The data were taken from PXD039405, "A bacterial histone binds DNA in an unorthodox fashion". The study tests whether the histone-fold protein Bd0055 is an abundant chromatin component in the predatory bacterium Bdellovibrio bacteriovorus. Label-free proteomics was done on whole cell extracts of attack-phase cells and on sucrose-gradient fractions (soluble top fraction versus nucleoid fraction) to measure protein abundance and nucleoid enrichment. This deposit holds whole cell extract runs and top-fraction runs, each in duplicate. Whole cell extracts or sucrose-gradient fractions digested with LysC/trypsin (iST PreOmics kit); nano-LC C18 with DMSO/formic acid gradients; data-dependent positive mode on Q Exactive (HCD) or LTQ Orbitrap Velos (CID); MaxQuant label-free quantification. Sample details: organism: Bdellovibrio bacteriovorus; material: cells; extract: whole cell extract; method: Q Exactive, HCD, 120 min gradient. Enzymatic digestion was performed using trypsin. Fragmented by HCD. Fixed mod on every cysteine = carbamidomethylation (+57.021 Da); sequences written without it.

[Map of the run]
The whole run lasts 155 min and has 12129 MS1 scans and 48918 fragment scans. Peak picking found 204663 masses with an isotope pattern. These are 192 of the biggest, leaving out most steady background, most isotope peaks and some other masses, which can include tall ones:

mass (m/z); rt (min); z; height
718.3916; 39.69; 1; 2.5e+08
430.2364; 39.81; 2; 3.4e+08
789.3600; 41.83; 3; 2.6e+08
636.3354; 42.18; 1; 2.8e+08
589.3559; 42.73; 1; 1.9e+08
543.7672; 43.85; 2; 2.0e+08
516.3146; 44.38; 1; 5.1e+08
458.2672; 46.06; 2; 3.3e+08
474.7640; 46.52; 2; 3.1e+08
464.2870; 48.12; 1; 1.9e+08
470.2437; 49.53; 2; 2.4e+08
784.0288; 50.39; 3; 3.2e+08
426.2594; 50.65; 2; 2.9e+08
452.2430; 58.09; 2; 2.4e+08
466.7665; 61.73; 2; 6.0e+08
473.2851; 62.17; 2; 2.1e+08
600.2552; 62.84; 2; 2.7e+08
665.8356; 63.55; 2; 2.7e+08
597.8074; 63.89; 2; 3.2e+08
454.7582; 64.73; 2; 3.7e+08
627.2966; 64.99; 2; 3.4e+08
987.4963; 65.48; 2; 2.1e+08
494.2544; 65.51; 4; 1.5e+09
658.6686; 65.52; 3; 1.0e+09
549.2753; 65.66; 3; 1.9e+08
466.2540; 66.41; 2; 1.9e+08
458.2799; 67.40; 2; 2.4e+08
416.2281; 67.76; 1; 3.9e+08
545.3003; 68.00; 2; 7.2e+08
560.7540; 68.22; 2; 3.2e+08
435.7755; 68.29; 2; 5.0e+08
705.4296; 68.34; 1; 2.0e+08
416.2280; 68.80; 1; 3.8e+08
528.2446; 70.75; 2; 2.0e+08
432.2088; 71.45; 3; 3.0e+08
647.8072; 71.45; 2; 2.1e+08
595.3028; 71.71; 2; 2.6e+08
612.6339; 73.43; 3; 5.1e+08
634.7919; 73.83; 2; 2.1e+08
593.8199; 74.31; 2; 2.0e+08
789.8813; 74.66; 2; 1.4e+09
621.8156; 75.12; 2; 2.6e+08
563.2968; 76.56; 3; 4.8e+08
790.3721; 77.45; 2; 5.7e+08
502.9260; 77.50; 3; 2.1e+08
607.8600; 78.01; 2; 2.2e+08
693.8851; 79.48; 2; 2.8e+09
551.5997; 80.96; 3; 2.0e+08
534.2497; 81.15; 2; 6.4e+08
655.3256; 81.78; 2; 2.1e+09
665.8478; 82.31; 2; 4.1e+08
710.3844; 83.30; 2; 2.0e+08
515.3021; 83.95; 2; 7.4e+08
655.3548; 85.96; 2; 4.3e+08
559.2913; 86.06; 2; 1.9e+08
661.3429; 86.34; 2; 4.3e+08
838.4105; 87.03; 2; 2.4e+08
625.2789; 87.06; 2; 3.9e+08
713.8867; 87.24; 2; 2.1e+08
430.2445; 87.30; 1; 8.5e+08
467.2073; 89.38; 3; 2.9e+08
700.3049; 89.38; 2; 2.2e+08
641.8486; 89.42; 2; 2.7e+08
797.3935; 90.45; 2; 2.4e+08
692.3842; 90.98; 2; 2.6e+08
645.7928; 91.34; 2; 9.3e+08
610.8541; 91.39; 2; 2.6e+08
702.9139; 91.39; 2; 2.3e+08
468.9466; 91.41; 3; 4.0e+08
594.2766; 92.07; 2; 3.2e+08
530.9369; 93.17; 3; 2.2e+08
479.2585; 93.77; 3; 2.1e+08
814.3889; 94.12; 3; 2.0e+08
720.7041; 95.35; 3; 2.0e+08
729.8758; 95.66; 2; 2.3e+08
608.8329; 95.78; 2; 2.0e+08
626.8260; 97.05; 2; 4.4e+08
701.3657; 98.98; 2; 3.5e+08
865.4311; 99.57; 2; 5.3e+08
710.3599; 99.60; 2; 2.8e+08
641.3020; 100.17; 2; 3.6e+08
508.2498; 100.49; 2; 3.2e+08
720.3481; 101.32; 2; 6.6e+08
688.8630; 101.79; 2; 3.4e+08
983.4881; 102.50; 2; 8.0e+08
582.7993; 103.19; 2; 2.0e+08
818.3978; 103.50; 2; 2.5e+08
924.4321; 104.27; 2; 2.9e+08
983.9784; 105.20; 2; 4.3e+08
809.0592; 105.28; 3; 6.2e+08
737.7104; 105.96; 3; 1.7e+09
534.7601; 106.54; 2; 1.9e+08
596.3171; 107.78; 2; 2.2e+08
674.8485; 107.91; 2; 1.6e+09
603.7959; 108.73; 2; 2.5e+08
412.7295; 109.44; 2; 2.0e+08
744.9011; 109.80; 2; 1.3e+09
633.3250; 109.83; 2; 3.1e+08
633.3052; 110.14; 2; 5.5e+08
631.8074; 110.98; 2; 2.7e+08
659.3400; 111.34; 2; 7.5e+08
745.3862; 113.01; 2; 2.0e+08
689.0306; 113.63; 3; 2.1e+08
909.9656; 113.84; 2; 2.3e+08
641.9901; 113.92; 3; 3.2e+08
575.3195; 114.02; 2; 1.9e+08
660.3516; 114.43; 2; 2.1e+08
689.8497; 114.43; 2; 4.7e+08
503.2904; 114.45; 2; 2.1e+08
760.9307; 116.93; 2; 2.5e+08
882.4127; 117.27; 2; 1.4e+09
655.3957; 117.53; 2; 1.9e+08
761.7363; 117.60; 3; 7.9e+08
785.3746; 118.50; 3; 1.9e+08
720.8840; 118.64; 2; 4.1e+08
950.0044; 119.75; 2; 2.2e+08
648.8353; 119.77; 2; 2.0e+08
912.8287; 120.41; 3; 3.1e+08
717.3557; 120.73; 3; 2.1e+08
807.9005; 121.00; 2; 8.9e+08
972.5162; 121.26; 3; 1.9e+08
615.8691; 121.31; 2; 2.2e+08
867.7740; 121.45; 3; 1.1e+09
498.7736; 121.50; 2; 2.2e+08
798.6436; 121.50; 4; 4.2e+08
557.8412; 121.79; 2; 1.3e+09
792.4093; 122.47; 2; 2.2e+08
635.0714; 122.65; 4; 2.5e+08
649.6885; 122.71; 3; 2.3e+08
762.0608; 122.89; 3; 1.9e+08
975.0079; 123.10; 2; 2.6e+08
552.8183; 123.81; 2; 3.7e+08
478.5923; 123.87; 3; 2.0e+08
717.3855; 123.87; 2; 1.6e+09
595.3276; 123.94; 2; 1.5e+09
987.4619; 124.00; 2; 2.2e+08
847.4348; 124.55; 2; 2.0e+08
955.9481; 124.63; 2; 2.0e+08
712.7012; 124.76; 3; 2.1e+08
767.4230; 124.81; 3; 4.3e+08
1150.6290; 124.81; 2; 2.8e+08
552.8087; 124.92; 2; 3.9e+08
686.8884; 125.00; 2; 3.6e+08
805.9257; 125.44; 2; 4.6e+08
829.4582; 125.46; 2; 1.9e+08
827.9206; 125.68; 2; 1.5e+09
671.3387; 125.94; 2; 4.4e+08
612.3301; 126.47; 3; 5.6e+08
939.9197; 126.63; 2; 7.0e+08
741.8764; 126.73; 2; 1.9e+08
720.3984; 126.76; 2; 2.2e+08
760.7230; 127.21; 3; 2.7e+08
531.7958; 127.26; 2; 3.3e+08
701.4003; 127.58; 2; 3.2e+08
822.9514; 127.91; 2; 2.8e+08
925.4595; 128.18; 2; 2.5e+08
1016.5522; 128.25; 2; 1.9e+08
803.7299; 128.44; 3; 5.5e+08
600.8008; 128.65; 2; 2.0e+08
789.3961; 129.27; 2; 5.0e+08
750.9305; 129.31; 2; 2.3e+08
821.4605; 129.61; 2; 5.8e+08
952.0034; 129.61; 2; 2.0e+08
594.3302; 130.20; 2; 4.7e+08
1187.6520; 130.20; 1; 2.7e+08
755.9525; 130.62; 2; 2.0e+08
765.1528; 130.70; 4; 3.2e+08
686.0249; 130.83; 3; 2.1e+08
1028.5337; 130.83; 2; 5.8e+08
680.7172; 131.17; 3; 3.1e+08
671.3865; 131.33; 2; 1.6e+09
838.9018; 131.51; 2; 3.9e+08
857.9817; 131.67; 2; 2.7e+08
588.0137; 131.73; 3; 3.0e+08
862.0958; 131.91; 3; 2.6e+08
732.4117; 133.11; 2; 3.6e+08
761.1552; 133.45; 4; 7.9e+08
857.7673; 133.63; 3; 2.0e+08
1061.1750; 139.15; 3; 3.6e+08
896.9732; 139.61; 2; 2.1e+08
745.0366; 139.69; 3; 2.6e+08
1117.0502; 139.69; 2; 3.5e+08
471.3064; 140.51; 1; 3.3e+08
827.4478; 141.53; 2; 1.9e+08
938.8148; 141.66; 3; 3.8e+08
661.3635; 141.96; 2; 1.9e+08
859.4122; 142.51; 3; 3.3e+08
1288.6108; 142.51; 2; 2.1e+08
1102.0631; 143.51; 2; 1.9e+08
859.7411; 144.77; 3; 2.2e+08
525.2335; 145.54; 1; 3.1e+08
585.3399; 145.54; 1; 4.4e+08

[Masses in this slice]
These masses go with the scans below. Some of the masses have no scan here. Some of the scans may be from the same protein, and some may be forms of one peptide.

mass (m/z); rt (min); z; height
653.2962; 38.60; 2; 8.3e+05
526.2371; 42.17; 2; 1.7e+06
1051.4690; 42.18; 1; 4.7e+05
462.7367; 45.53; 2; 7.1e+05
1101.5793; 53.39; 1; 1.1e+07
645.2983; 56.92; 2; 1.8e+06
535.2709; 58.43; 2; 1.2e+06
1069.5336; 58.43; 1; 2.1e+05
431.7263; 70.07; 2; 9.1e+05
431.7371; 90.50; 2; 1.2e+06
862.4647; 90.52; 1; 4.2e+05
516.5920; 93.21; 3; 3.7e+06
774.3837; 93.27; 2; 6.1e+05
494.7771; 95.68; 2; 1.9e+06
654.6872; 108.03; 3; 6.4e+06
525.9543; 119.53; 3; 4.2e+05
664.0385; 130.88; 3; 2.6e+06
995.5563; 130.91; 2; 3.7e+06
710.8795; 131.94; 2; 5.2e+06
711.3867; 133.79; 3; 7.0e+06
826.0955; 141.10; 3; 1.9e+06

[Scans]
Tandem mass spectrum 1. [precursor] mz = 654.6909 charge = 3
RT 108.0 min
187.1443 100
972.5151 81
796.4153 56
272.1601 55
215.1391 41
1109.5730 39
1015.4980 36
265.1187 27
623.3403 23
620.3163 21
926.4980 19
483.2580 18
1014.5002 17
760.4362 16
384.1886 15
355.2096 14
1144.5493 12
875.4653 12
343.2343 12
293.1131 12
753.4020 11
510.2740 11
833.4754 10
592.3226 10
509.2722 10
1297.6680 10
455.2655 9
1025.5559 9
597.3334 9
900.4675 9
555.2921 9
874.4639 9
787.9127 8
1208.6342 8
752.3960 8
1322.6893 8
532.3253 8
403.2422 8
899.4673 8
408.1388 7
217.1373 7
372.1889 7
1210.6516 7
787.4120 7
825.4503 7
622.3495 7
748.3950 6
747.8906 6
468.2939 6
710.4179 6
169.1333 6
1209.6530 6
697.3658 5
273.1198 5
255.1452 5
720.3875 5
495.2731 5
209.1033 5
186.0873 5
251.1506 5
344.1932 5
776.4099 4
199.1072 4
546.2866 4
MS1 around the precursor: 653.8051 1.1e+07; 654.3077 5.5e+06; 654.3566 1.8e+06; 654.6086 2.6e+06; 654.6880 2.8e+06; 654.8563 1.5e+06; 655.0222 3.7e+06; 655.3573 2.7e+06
Candidate peptides:
- TIGVPTANVHPDVEFIPR	probable
What each peak is: {"186.09": "int AN", "187.14": "a2", "199.11": "int PT", "215.14": "b2", "255.15": "y2-NH3", "272.16": "b3", "384.19": "int PTAN", "483.26": "int PTANV", "532.33": "y4", "546.29": "y9-H2O(2+)", "555.29": "y9(2+)", "620.32": "int PTANVH", "697.37": "y12(2+)", "747.89": "y13(2+)", "748.40": "y13(2+) 13C", "760.44": "y6", "787.41": "y14-H2O(2+)", "787.91": "y14-H2O(2+) 13C", "796.42": "y14(2+)", "874.46": "y16(2+)", "875.47": "y7", "972.52": "y8", "1109.57": "y9", "1208.63": "y10", "1322.69": "y11"}
Further peaks fit a co-eluting peptide: IMIHQPLLSGGGLSGQVTDIEIHAK (4+), giving y3 355.21, y4 468.29, b4 495.27, y5 597.33, y6 710.42, b6 720.39, y7 825.45, b7 833.48, y8 926.50, y11 1210.65, y12 1297.67

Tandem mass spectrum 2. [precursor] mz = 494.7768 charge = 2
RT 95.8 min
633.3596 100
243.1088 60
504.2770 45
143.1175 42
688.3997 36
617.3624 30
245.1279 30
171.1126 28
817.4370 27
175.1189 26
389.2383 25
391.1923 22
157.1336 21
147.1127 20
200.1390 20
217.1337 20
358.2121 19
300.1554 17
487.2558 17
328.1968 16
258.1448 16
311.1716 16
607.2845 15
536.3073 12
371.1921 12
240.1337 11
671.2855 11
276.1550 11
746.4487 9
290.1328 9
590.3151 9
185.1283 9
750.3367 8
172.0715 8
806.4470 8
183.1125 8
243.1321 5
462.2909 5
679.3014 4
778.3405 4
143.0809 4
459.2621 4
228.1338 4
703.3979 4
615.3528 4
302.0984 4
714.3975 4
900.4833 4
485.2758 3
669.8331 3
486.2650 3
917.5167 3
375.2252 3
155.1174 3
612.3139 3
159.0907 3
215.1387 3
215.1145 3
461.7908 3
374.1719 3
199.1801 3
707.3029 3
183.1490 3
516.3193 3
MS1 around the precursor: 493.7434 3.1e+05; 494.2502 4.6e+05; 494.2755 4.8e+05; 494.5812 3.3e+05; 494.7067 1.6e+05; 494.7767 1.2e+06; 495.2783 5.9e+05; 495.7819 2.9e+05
Candidate peptides:
- AGNIPFLEK	secure
What each peak is: {"147.11": "y1", "215.11": "a3", "243.11": "b3", "258.14": "y2-H2O", "276.16": "y2", "358.21": "int IPF", "389.24": "y3", "459.26": "y8(2+)", "486.27": "parent-NH3(2+)", "487.26": "int PFLE", "536.31": "y4", "615.35": "y5-H2O", "633.36": "y5", "746.45": "y6", "900.48": "y8-NH3", "917.52": "y8"}

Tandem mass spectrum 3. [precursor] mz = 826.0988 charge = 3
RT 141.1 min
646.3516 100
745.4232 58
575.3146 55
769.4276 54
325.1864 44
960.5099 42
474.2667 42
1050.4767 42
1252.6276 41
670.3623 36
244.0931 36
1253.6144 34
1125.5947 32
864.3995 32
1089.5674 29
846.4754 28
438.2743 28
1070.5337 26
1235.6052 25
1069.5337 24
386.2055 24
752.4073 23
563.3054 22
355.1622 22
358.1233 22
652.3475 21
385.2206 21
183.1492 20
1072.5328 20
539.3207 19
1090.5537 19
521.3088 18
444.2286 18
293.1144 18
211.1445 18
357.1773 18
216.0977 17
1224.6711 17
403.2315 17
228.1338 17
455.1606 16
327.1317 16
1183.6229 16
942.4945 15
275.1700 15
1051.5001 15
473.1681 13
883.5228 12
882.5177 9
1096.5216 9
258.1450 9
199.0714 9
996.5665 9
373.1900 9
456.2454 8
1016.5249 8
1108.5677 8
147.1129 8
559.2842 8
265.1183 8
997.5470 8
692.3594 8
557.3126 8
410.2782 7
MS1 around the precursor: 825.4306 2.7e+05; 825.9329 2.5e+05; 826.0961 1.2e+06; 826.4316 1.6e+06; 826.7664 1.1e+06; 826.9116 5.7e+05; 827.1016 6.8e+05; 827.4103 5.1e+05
Candidate peptides:
- PLNLTMVLNEVYENTVATAQQK	secure
What each peak is: {"147.11": "y1", "183.15": "a2", "211.14": "b2", "216.10": "int NT", "228.13": "int LN", "244.09": "int NE", "258.15": "y2-NH3", "265.12": "int YE-CO", "275.17": "y2", "293.11": "int YE", "325.19": "b3", "357.18": "int LNE", "385.22": "y3-H2O", "386.21": "y3-NH3", "403.23": "y3", "410.28": "a4", "438.27": "b4", "456.25": "int VLNE", "474.27": "y4", "521.31": "b5-H2O", "539.32": "b5", "557.31": "y5-H2O", "575.31": "y5", "646.35": "y6", "652.35": "b6-H2O", "670.36": "b6", "745.42": "y7", "752.41": "b7-NH3", "769.43": "b7", "846.48": "y8", "882.52": "b8", "942.49": "y9-H2O", "960.51": "y9", "996.57": "b9", "1072.53": "y10-NH3", "1089.57": "y10", "1108.57": "b10-NH3", "1125.59": "b10", "1224.67": "b11", "1235.61": "y11-NH3", "1252.63": "y11"}

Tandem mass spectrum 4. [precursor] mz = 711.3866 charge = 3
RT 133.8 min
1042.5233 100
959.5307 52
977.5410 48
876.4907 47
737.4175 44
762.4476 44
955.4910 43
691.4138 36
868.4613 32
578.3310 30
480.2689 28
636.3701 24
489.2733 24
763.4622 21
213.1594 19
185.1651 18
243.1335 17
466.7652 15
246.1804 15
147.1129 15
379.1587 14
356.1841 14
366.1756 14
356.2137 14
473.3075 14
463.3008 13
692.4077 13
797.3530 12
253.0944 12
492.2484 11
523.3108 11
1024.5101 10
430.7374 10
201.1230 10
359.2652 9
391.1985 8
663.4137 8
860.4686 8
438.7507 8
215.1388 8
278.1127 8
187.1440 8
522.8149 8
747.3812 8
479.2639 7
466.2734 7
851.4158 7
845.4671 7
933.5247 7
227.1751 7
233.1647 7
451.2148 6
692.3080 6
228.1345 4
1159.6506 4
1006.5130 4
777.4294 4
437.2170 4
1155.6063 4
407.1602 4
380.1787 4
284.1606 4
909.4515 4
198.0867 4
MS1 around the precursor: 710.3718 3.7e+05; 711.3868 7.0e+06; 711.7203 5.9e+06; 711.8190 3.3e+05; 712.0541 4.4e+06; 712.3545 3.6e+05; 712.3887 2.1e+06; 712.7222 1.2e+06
Candidate peptides:
- VLIHDIANTLSSMTYNLVK	secure
What each peak is: {"147.11": "y1", "185.17": "a2", "187.14": "int TL-CO", "201.12": "int LS", "213.16": "b2", "215.14": "int TL", "227.18": "int LI", "228.13": "int NL", "246.18": "y2", "253.09": "int HD", "278.11": "int YN", "359.27": "y3", "366.18": "int IHD", "379.16": "int TYN", "391.20": "int YNL", "407.16": "int SSMT", "437.22": "int HDIA", "438.75": "b8(2+)", "463.30": "b4", "473.31": "y4", "479.26": "int LIHD", "480.27": "b9-H2O(2+)", "489.27": "b9(2+)", "492.25": "int TYNL", "578.33": "b5", "636.37": "y5", "663.41": "a6", "691.41": "b6", "737.42": "y6", "762.45": "b7", "868.46": "y7", "876.49": "b8", "955.49": "y8", "959.53": "b9-H2O", "977.54": "b9", "1024.51": "y9-H2O", "1042.52": "y9", "1155.61": "y10", "1159.65": "b11-H2O"}

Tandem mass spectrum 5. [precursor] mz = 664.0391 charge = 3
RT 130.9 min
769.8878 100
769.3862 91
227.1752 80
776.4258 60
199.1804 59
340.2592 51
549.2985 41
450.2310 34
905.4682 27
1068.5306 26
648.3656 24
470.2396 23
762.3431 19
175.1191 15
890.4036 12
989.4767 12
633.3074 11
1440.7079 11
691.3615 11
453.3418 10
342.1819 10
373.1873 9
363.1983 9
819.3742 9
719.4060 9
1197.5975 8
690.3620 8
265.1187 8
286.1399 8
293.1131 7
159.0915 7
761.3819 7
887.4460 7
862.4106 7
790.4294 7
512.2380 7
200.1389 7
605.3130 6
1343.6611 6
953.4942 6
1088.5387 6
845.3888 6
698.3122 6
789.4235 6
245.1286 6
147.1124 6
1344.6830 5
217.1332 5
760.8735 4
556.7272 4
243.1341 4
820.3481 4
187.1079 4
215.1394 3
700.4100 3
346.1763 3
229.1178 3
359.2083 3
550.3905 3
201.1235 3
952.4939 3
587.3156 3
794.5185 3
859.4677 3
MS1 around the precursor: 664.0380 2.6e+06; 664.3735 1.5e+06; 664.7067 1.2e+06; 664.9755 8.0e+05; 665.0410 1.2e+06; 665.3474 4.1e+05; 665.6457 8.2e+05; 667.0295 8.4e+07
Candidate peptides:
- LIIIPPFQYEGAVVSSTR	secure
What each peak is: {"175.12": "y1", "187.11": "int VS", "199.18": "a2", "217.13": "int PF-CO", "227.18": "b2", "245.13": "int PF", "265.12": "int YE-CO", "293.11": "int YE", "340.26": "b3", "342.18": "int PPF", "346.18": "y3-NH3", "363.20": "y3", "373.19": "int PFQ", "450.23": "y4", "453.34": "b4", "470.24": "int PPFQ", "549.30": "y5", "550.39": "b5", "648.37": "y6", "719.41": "y7", "760.87": "y14-NH3(2+)", "761.38": "y14-NH3(2+) 13C", "762.34": "int PPFQYE", "769.39": "y14(2+)", "769.89": "y14(2+) 13C", "776.43": "y8", "794.52": "b7", "905.47": "y9", "1068.53": "y10", "1343.66": "y12", "1440.71": "y13"}

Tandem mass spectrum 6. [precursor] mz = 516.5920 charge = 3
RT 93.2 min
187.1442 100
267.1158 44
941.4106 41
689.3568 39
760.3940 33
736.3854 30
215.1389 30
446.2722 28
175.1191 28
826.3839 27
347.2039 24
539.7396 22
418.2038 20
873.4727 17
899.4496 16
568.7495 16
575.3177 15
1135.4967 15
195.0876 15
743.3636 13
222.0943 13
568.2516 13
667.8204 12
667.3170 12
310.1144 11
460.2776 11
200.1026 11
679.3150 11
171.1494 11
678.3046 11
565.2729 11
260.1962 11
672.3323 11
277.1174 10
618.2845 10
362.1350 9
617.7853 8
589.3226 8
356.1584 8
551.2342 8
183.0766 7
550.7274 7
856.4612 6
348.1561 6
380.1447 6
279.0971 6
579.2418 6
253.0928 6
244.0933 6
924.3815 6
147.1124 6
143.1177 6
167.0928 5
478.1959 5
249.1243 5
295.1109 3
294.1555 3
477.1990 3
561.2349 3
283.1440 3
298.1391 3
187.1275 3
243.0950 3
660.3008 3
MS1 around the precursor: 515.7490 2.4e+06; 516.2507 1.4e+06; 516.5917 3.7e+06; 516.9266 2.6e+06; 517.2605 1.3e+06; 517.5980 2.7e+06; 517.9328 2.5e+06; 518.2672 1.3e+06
Candidate peptides:
- TLVVGHDFNFGADR	secure
What each peak is: {"175.12": "y1", "187.14": "a2", "215.14": "b2", "244.09": "int GAD", "283.14": "y5(2+)", "294.16": "int VGH", "310.11": "int GHD", "418.20": "y4", "539.74": "y9(2+)", "565.27": "y5", "568.25": "y10(2+)", "568.75": "y10(2+) 13C", "617.79": "y11(2+)", "618.28": "y11(2+) 13C", "667.32": "y12(2+)", "667.82": "y12(2+) 13C", "679.32": "y6", "826.38": "y7", "924.38": "y8-NH3", "941.41": "y8", "1135.50": "y10"}
Further peaks fit a co-eluting peptide: MYFEAELK (2+), giving y1 147.11, y2 260.20, b2 295.11, y4 460.28, y5 589.32, y6 736.39, y7 899.45

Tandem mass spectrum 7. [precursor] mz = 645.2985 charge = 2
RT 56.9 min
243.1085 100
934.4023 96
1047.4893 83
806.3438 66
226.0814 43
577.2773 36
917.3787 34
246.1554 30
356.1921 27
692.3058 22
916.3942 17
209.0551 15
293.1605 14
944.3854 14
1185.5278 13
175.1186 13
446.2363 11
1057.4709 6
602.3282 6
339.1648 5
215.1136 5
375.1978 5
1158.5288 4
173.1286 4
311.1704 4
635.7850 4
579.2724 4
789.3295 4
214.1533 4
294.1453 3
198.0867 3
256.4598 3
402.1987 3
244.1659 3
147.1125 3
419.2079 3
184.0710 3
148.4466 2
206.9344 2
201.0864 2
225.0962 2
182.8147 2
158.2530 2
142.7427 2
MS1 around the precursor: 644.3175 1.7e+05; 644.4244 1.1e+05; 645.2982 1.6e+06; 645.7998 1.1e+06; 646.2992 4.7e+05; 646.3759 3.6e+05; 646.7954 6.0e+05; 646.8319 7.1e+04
Candidate peptides:
- NQIQNDMAEAR	secure
What each peak is: {"175.12": "y1", "201.09": "int AE", "215.11": "a2", "225.10": "b2-H2O", "226.08": "b2-NH3", "243.11": "b2", "246.16": "y2", "339.16": "b3-NH3", "356.19": "b3", "375.20": "y3", "446.24": "y4", "577.28": "y5", "579.27": "y10-H2O(2+)", "692.31": "y6", "806.34": "y7", "916.39": "y8-H2O", "917.38": "y8-NH3", "934.40": "y8", "1047.49": "y9", "1158.53": "y10-NH3"}

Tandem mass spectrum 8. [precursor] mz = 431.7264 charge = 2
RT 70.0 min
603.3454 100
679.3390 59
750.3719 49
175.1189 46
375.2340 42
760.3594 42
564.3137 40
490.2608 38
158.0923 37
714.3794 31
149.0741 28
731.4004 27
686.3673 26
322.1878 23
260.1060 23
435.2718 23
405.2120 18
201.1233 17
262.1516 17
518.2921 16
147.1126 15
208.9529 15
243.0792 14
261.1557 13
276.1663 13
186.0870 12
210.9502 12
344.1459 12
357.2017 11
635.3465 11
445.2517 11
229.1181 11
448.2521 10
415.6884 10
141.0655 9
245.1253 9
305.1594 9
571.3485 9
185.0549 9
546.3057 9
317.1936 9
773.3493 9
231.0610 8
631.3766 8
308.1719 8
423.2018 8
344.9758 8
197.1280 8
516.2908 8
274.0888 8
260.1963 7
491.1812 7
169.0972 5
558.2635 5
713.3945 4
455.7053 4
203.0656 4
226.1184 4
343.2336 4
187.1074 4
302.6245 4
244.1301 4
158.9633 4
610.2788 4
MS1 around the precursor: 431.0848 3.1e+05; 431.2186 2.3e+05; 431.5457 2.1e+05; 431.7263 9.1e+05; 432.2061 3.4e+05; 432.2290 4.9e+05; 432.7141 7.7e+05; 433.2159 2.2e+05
Candidate peptides:
- MQLDISR	secure
What each peak is: {"158.09": "y1-NH3", "175.12": "y1", "243.08": "b2-NH3", "245.13": "y2-NH3", "260.11": "b2", "262.15": "y2", "357.20": "y6-H2O(2+)", "375.23": "y3", "490.26": "y4", "603.35": "y5", "713.39": "y6-H2O", "714.38": "y6-NH3", "731.40": "y6"}
Further peaks fit a co-eluting peptide: NADELFR (2+), giving b2 186.09, y2 322.19, y3 435.27, y4 564.31, y5 679.34, y6 750.37

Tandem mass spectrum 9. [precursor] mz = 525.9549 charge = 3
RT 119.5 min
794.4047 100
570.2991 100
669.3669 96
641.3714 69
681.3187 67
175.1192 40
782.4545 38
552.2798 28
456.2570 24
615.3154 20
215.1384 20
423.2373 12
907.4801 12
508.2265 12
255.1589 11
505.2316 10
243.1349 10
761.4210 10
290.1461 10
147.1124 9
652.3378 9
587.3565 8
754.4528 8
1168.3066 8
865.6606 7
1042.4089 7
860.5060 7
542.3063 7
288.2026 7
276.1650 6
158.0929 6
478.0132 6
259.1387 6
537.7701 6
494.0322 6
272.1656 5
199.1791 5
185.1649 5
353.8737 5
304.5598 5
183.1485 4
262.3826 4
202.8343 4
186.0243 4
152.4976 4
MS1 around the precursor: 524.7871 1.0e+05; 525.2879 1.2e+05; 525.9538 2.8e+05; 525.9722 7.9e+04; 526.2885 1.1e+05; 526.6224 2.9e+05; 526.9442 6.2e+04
Candidate peptides:
- RGIENVIIEEFTR	secure
What each peak is: {"158.09": "y1-NH3", "175.12": "y1", "215.14": "int IE-CO", "243.13": "int IE", "259.14": "y2-NH3", "276.17": "y2", "423.24": "y3", "456.26": "b4", "542.31": "a5", "552.28": "y4", "570.30": "b5", "641.37": "a6", "652.34": "b6-NH3", "669.37": "b6", "681.32": "y5", "754.45": "a7", "782.45": "b7", "794.40": "y6", "907.48": "y7"}

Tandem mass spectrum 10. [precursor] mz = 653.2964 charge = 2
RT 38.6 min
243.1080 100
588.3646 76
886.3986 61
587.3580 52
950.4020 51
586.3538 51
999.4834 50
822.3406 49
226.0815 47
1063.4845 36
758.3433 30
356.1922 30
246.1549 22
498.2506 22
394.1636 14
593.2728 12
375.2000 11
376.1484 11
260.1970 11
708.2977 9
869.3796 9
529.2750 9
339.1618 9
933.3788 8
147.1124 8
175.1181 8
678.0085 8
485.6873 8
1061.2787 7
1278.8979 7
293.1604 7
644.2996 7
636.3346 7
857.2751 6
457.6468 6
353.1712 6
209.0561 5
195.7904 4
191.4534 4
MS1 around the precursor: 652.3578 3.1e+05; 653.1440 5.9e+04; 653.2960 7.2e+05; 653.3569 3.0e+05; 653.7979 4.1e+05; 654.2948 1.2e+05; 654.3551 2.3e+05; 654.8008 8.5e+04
Relative to scan 7, this peptide measures about 16.00 Da heavier. Recurring here: scan 7's b2, b3, y1, y2 and y3. Shifted by that mass: that scan's y5 to 593.27, y6 to 708.30, y7 to 822.34, y8 to 950.40, y9 to 1063.48.
Candidate peptides:
- NQIQNDM[+15.9949]AEAR	secure
What each peak is: {"175.12": "y1", "226.08": "b2-NH3", "243.11": "b2", "246.15": "y2", "339.16": "b3-NH3", "356.19": "b3", "375.20": "y3", "529.28": "y5-CH4SO", "593.27": "y5", "644.30": "parent-H2O(2+)", "708.30": "y6", "758.34": "y7-CH4SO", "822.34": "y7", "886.40": "y8-CH4SO", "933.38": "y8-NH3", "950.40": "y8", "999.48": "y9-CH4SO", "1063.48": "y9"}

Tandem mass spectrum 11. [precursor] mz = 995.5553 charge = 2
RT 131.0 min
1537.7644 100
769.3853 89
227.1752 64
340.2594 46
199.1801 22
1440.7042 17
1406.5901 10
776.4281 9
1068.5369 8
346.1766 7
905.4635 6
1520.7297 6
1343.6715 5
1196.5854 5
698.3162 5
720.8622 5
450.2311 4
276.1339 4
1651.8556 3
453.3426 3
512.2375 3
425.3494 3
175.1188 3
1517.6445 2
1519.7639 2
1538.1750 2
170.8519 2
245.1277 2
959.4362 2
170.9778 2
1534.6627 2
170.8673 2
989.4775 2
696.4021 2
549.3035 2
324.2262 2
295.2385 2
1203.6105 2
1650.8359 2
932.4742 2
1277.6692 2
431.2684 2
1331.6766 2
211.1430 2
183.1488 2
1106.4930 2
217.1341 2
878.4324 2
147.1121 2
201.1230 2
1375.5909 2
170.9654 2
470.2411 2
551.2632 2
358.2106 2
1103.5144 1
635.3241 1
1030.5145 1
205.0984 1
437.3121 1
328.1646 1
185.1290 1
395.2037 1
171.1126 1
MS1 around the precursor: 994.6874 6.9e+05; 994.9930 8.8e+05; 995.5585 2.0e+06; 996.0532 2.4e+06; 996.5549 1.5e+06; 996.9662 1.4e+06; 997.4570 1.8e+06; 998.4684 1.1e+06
Same neutral mass as scan 5, in a different charge state and at about the same time. The peaks in common include scan 5's y4, y5, y8, y9, y10, y12, y13 and y14(2+).
Candidate peptides:
- LIIIPPFQYEGAVVSSTR	secure
What each peak is: {"171.11": "int AV", "175.12": "y1", "183.15": "int IP-CO", "199.18": "a2", "211.14": "int IP", "217.13": "int PF-CO", "227.18": "b2", "245.13": "int PF", "276.13": "int FQ", "324.23": "int IIP", "340.26": "b3", "346.18": "y3-NH3", "425.35": "a4", "437.31": "int IIIP", "450.23": "y4", "453.34": "b4", "470.24": "int PPFQ", "549.30": "y5", "720.86": "y13(2+)", "769.39": "y14(2+)", "776.43": "y8", "905.46": "y9", "1068.54": "y10", "1196.59": "y11", "1343.67": "y12", "1440.70": "y13", "1519.76": "y14-H2O", "1520.73": "y14-NH3", "1537.76": "y14", "1650.84": "y15"}

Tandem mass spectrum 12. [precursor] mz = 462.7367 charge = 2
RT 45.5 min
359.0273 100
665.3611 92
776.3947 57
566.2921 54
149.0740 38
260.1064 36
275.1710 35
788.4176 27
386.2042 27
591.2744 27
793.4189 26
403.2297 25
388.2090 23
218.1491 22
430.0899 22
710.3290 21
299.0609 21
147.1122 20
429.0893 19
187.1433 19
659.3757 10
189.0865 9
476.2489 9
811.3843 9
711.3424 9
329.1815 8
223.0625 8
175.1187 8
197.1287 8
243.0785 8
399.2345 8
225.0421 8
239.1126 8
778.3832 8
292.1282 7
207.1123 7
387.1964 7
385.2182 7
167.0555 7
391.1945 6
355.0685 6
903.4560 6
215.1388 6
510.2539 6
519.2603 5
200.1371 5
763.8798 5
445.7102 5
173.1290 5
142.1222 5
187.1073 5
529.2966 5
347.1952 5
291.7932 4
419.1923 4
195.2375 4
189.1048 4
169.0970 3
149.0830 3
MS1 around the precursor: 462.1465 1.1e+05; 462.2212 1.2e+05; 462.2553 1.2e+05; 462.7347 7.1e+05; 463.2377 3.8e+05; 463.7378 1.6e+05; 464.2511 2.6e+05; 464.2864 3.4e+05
Candidate peptides:
- MQVYQGAK	probable
What each peak is: {"147.11": "y1", "200.14": "y2-H2O", "218.15": "y2", "243.08": "b2-NH3", "260.11": "b2", "275.17": "y3", "292.13": "int YQ", "385.22": "y4-H2O", "386.20": "y4-NH3", "391.19": "int QVY", "403.23": "y4", "566.29": "y5", "665.36": "y6", "776.39": "y7-NH3", "793.42": "y7"}

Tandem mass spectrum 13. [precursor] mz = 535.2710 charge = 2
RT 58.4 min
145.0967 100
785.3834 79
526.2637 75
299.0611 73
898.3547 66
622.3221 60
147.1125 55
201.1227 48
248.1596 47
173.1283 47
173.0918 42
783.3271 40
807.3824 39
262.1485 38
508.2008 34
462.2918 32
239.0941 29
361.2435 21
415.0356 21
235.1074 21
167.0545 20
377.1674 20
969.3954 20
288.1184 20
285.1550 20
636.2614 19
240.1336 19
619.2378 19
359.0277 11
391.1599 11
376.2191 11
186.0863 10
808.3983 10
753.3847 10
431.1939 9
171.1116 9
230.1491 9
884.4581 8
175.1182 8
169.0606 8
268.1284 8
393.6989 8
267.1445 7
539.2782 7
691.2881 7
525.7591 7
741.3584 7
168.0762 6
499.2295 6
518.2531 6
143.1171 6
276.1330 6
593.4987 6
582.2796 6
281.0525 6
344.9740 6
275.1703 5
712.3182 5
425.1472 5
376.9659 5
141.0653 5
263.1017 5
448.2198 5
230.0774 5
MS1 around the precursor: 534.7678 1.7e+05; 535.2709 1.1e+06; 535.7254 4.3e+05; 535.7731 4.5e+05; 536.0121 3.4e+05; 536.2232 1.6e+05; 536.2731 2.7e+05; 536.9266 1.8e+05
Candidate peptides:
- QGVYCTLTK	secure
What each peak is: {"147.11": "y1", "168.08": "b2-H2O", "169.06": "b2-NH3", "186.09": "b2", "230.15": "y2-H2O", "248.16": "y2", "267.14": "b3-H2O", "268.13": "b3-NH3", "285.16": "b3", "361.24": "y3", "425.15": "int YCT", "431.19": "b4-NH3", "448.22": "b4", "462.29": "y4", "526.26": "parent-H2O(2+)", "622.32": "y5", "691.29": "b6-H2O", "785.38": "y6", "884.46": "y7"}

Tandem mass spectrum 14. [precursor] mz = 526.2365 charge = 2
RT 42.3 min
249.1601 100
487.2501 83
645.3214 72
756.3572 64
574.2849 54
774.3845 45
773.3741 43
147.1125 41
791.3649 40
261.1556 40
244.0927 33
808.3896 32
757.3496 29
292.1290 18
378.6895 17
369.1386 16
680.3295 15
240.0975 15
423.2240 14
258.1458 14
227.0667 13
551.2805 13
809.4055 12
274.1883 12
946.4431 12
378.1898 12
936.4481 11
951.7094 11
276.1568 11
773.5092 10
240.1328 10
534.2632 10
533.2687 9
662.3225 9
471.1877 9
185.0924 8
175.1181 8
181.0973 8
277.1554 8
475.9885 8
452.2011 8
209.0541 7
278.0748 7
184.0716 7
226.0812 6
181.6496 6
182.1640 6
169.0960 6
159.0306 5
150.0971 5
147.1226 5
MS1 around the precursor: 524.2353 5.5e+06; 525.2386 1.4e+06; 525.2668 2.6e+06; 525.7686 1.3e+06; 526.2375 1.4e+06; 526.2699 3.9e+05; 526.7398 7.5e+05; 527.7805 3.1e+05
Candidate peptides:
- DQQEQFEK	secure
What each peak is: {"147.11": "y1", "226.08": "b2-H2O", "227.07": "b2-NH3", "244.09": "b2", "258.15": "y2-H2O", "276.16": "y2", "423.22": "y3", "533.27": "y4-H2O", "534.26": "y4-NH3", "551.28": "y4", "662.32": "y5-H2O", "680.33": "y5", "791.36": "y6-NH3", "808.39": "y6", "936.45": "y7"}
Further peaks fit a co-eluting peptide: LYQASPEGGK (2+), giving y3 261.16, b2 277.16, y5 487.25, y6 574.28, y7 645.32

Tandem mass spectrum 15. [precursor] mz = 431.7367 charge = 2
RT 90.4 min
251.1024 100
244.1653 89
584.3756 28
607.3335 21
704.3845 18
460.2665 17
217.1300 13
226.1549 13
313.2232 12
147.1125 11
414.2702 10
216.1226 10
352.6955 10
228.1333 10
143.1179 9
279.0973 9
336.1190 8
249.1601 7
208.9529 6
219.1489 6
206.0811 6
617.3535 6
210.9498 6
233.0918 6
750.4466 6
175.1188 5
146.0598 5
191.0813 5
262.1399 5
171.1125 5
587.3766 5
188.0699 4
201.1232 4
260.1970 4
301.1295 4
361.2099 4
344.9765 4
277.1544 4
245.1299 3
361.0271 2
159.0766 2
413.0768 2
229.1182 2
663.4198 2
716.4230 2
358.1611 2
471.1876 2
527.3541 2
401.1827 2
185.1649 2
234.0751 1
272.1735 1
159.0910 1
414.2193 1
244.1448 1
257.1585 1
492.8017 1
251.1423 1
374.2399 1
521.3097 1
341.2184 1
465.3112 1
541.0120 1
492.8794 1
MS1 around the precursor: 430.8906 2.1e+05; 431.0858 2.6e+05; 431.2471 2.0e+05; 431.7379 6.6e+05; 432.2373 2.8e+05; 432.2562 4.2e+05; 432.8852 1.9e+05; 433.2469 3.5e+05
Candidate peptides:
- DYGIGIPK	secure
What each peak is: {"143.12": "int GI-CO", "147.11": "y1", "171.11": "int GI", "226.15": "y2-H2O", "228.13": "int GIG", "244.17": "y2", "251.10": "a2", "279.10": "b2", "336.12": "b3", "341.22": "int GIGI", "414.27": "y4", "527.35": "y5", "584.38": "y6"}

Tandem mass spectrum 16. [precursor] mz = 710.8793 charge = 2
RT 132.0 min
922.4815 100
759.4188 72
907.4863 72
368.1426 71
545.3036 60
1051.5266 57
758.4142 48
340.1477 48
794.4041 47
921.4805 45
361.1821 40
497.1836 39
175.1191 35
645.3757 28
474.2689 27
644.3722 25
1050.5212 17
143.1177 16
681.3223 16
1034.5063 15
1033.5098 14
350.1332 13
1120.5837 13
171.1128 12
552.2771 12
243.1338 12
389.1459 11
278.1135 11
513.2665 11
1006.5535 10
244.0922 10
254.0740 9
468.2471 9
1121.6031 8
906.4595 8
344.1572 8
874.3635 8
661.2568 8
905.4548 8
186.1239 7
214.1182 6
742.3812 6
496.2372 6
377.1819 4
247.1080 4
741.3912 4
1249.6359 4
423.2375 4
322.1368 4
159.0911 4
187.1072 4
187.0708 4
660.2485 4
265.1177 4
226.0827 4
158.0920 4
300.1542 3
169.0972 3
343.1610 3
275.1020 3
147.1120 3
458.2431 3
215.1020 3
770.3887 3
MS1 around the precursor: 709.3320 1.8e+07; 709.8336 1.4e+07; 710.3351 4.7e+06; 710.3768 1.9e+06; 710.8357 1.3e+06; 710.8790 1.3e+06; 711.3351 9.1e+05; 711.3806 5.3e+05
Candidate peptides:
- GIENVIIEEFTR with an M+1 precursor	secure
What each peak is: {"143.12": "a2", "158.09": "y1-NH3", "171.11": "b2", "175.12": "y1", "300.15": "b3", "343.16": "int ENV", "423.24": "y3", "496.24": "b5-NH3", "513.27": "b5", "552.28": "y4", "681.32": "y5", "794.40": "y6", "907.49": "y7", "1006.55": "y8", "1120.58": "y9", "1249.64": "y10"}

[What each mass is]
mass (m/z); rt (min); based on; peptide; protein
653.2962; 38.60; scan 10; NQIQNDM[+15.9949]AEAR; ribC
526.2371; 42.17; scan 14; DQQEQFEK; ribC
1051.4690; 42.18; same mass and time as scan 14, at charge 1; DQQEQFEK; ribC
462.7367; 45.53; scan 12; MQVYQGAK; ribC
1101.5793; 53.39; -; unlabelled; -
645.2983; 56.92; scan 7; NQIQNDMAEAR; ribC
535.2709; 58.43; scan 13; QGVYCTLTK; ribC
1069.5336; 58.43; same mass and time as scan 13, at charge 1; QGVYCTLTK; ribC
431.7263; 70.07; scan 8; MQLDISR; histidine kinase (Q6MNC4)
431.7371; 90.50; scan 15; DYGIGIPK; histidine kinase (Q6MNC4)
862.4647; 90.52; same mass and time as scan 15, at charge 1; DYGIGIPK; histidine kinase (Q6MNC4)
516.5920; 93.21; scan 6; TLVVGHDFNFGADR; ribC
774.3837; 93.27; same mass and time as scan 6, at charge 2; TLVVGHDFNFGADR; ribC
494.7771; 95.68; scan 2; AGNIPFLEK; ribC
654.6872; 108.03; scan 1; TIGVPTANVHPDVEFIPR; ribC
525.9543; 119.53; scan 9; RGIENVIIEEFTR; ribC
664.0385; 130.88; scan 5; LIIIPPFQYEGAVVSSTR; ribC
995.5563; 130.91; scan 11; LIIIPPFQYEGAVVSSTR; ribC
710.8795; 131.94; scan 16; GIENVIIEEFTR with an M+1 precursor; ribC
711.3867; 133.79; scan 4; VLIHDIANTLSSMTYNLVK; histidine kinase (Q6MNC4)
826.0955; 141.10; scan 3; PLNLTMVLNEVYENTVATAQQK; histidine kinase (Q6MNC4)

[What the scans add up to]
- Scans 1, 2, 5, 6, 7, 9, 10, 11, 12, 13, 14 and 16: 10 peptides of Riboflavin biosynthesis protein (ribC, Q6MMW6). These scans cover residues 1-8, 76-96, 119-141, 150-167, 203-229 and 295-305 of its 314 residues.
- Scans 3, 4, 8 and 15: 4 peptides of histidine kinase (Bd1335, Q6MNC4). These scans cover residues 216-234, 283-304, 308-314 and 365-372 of its 443 residues.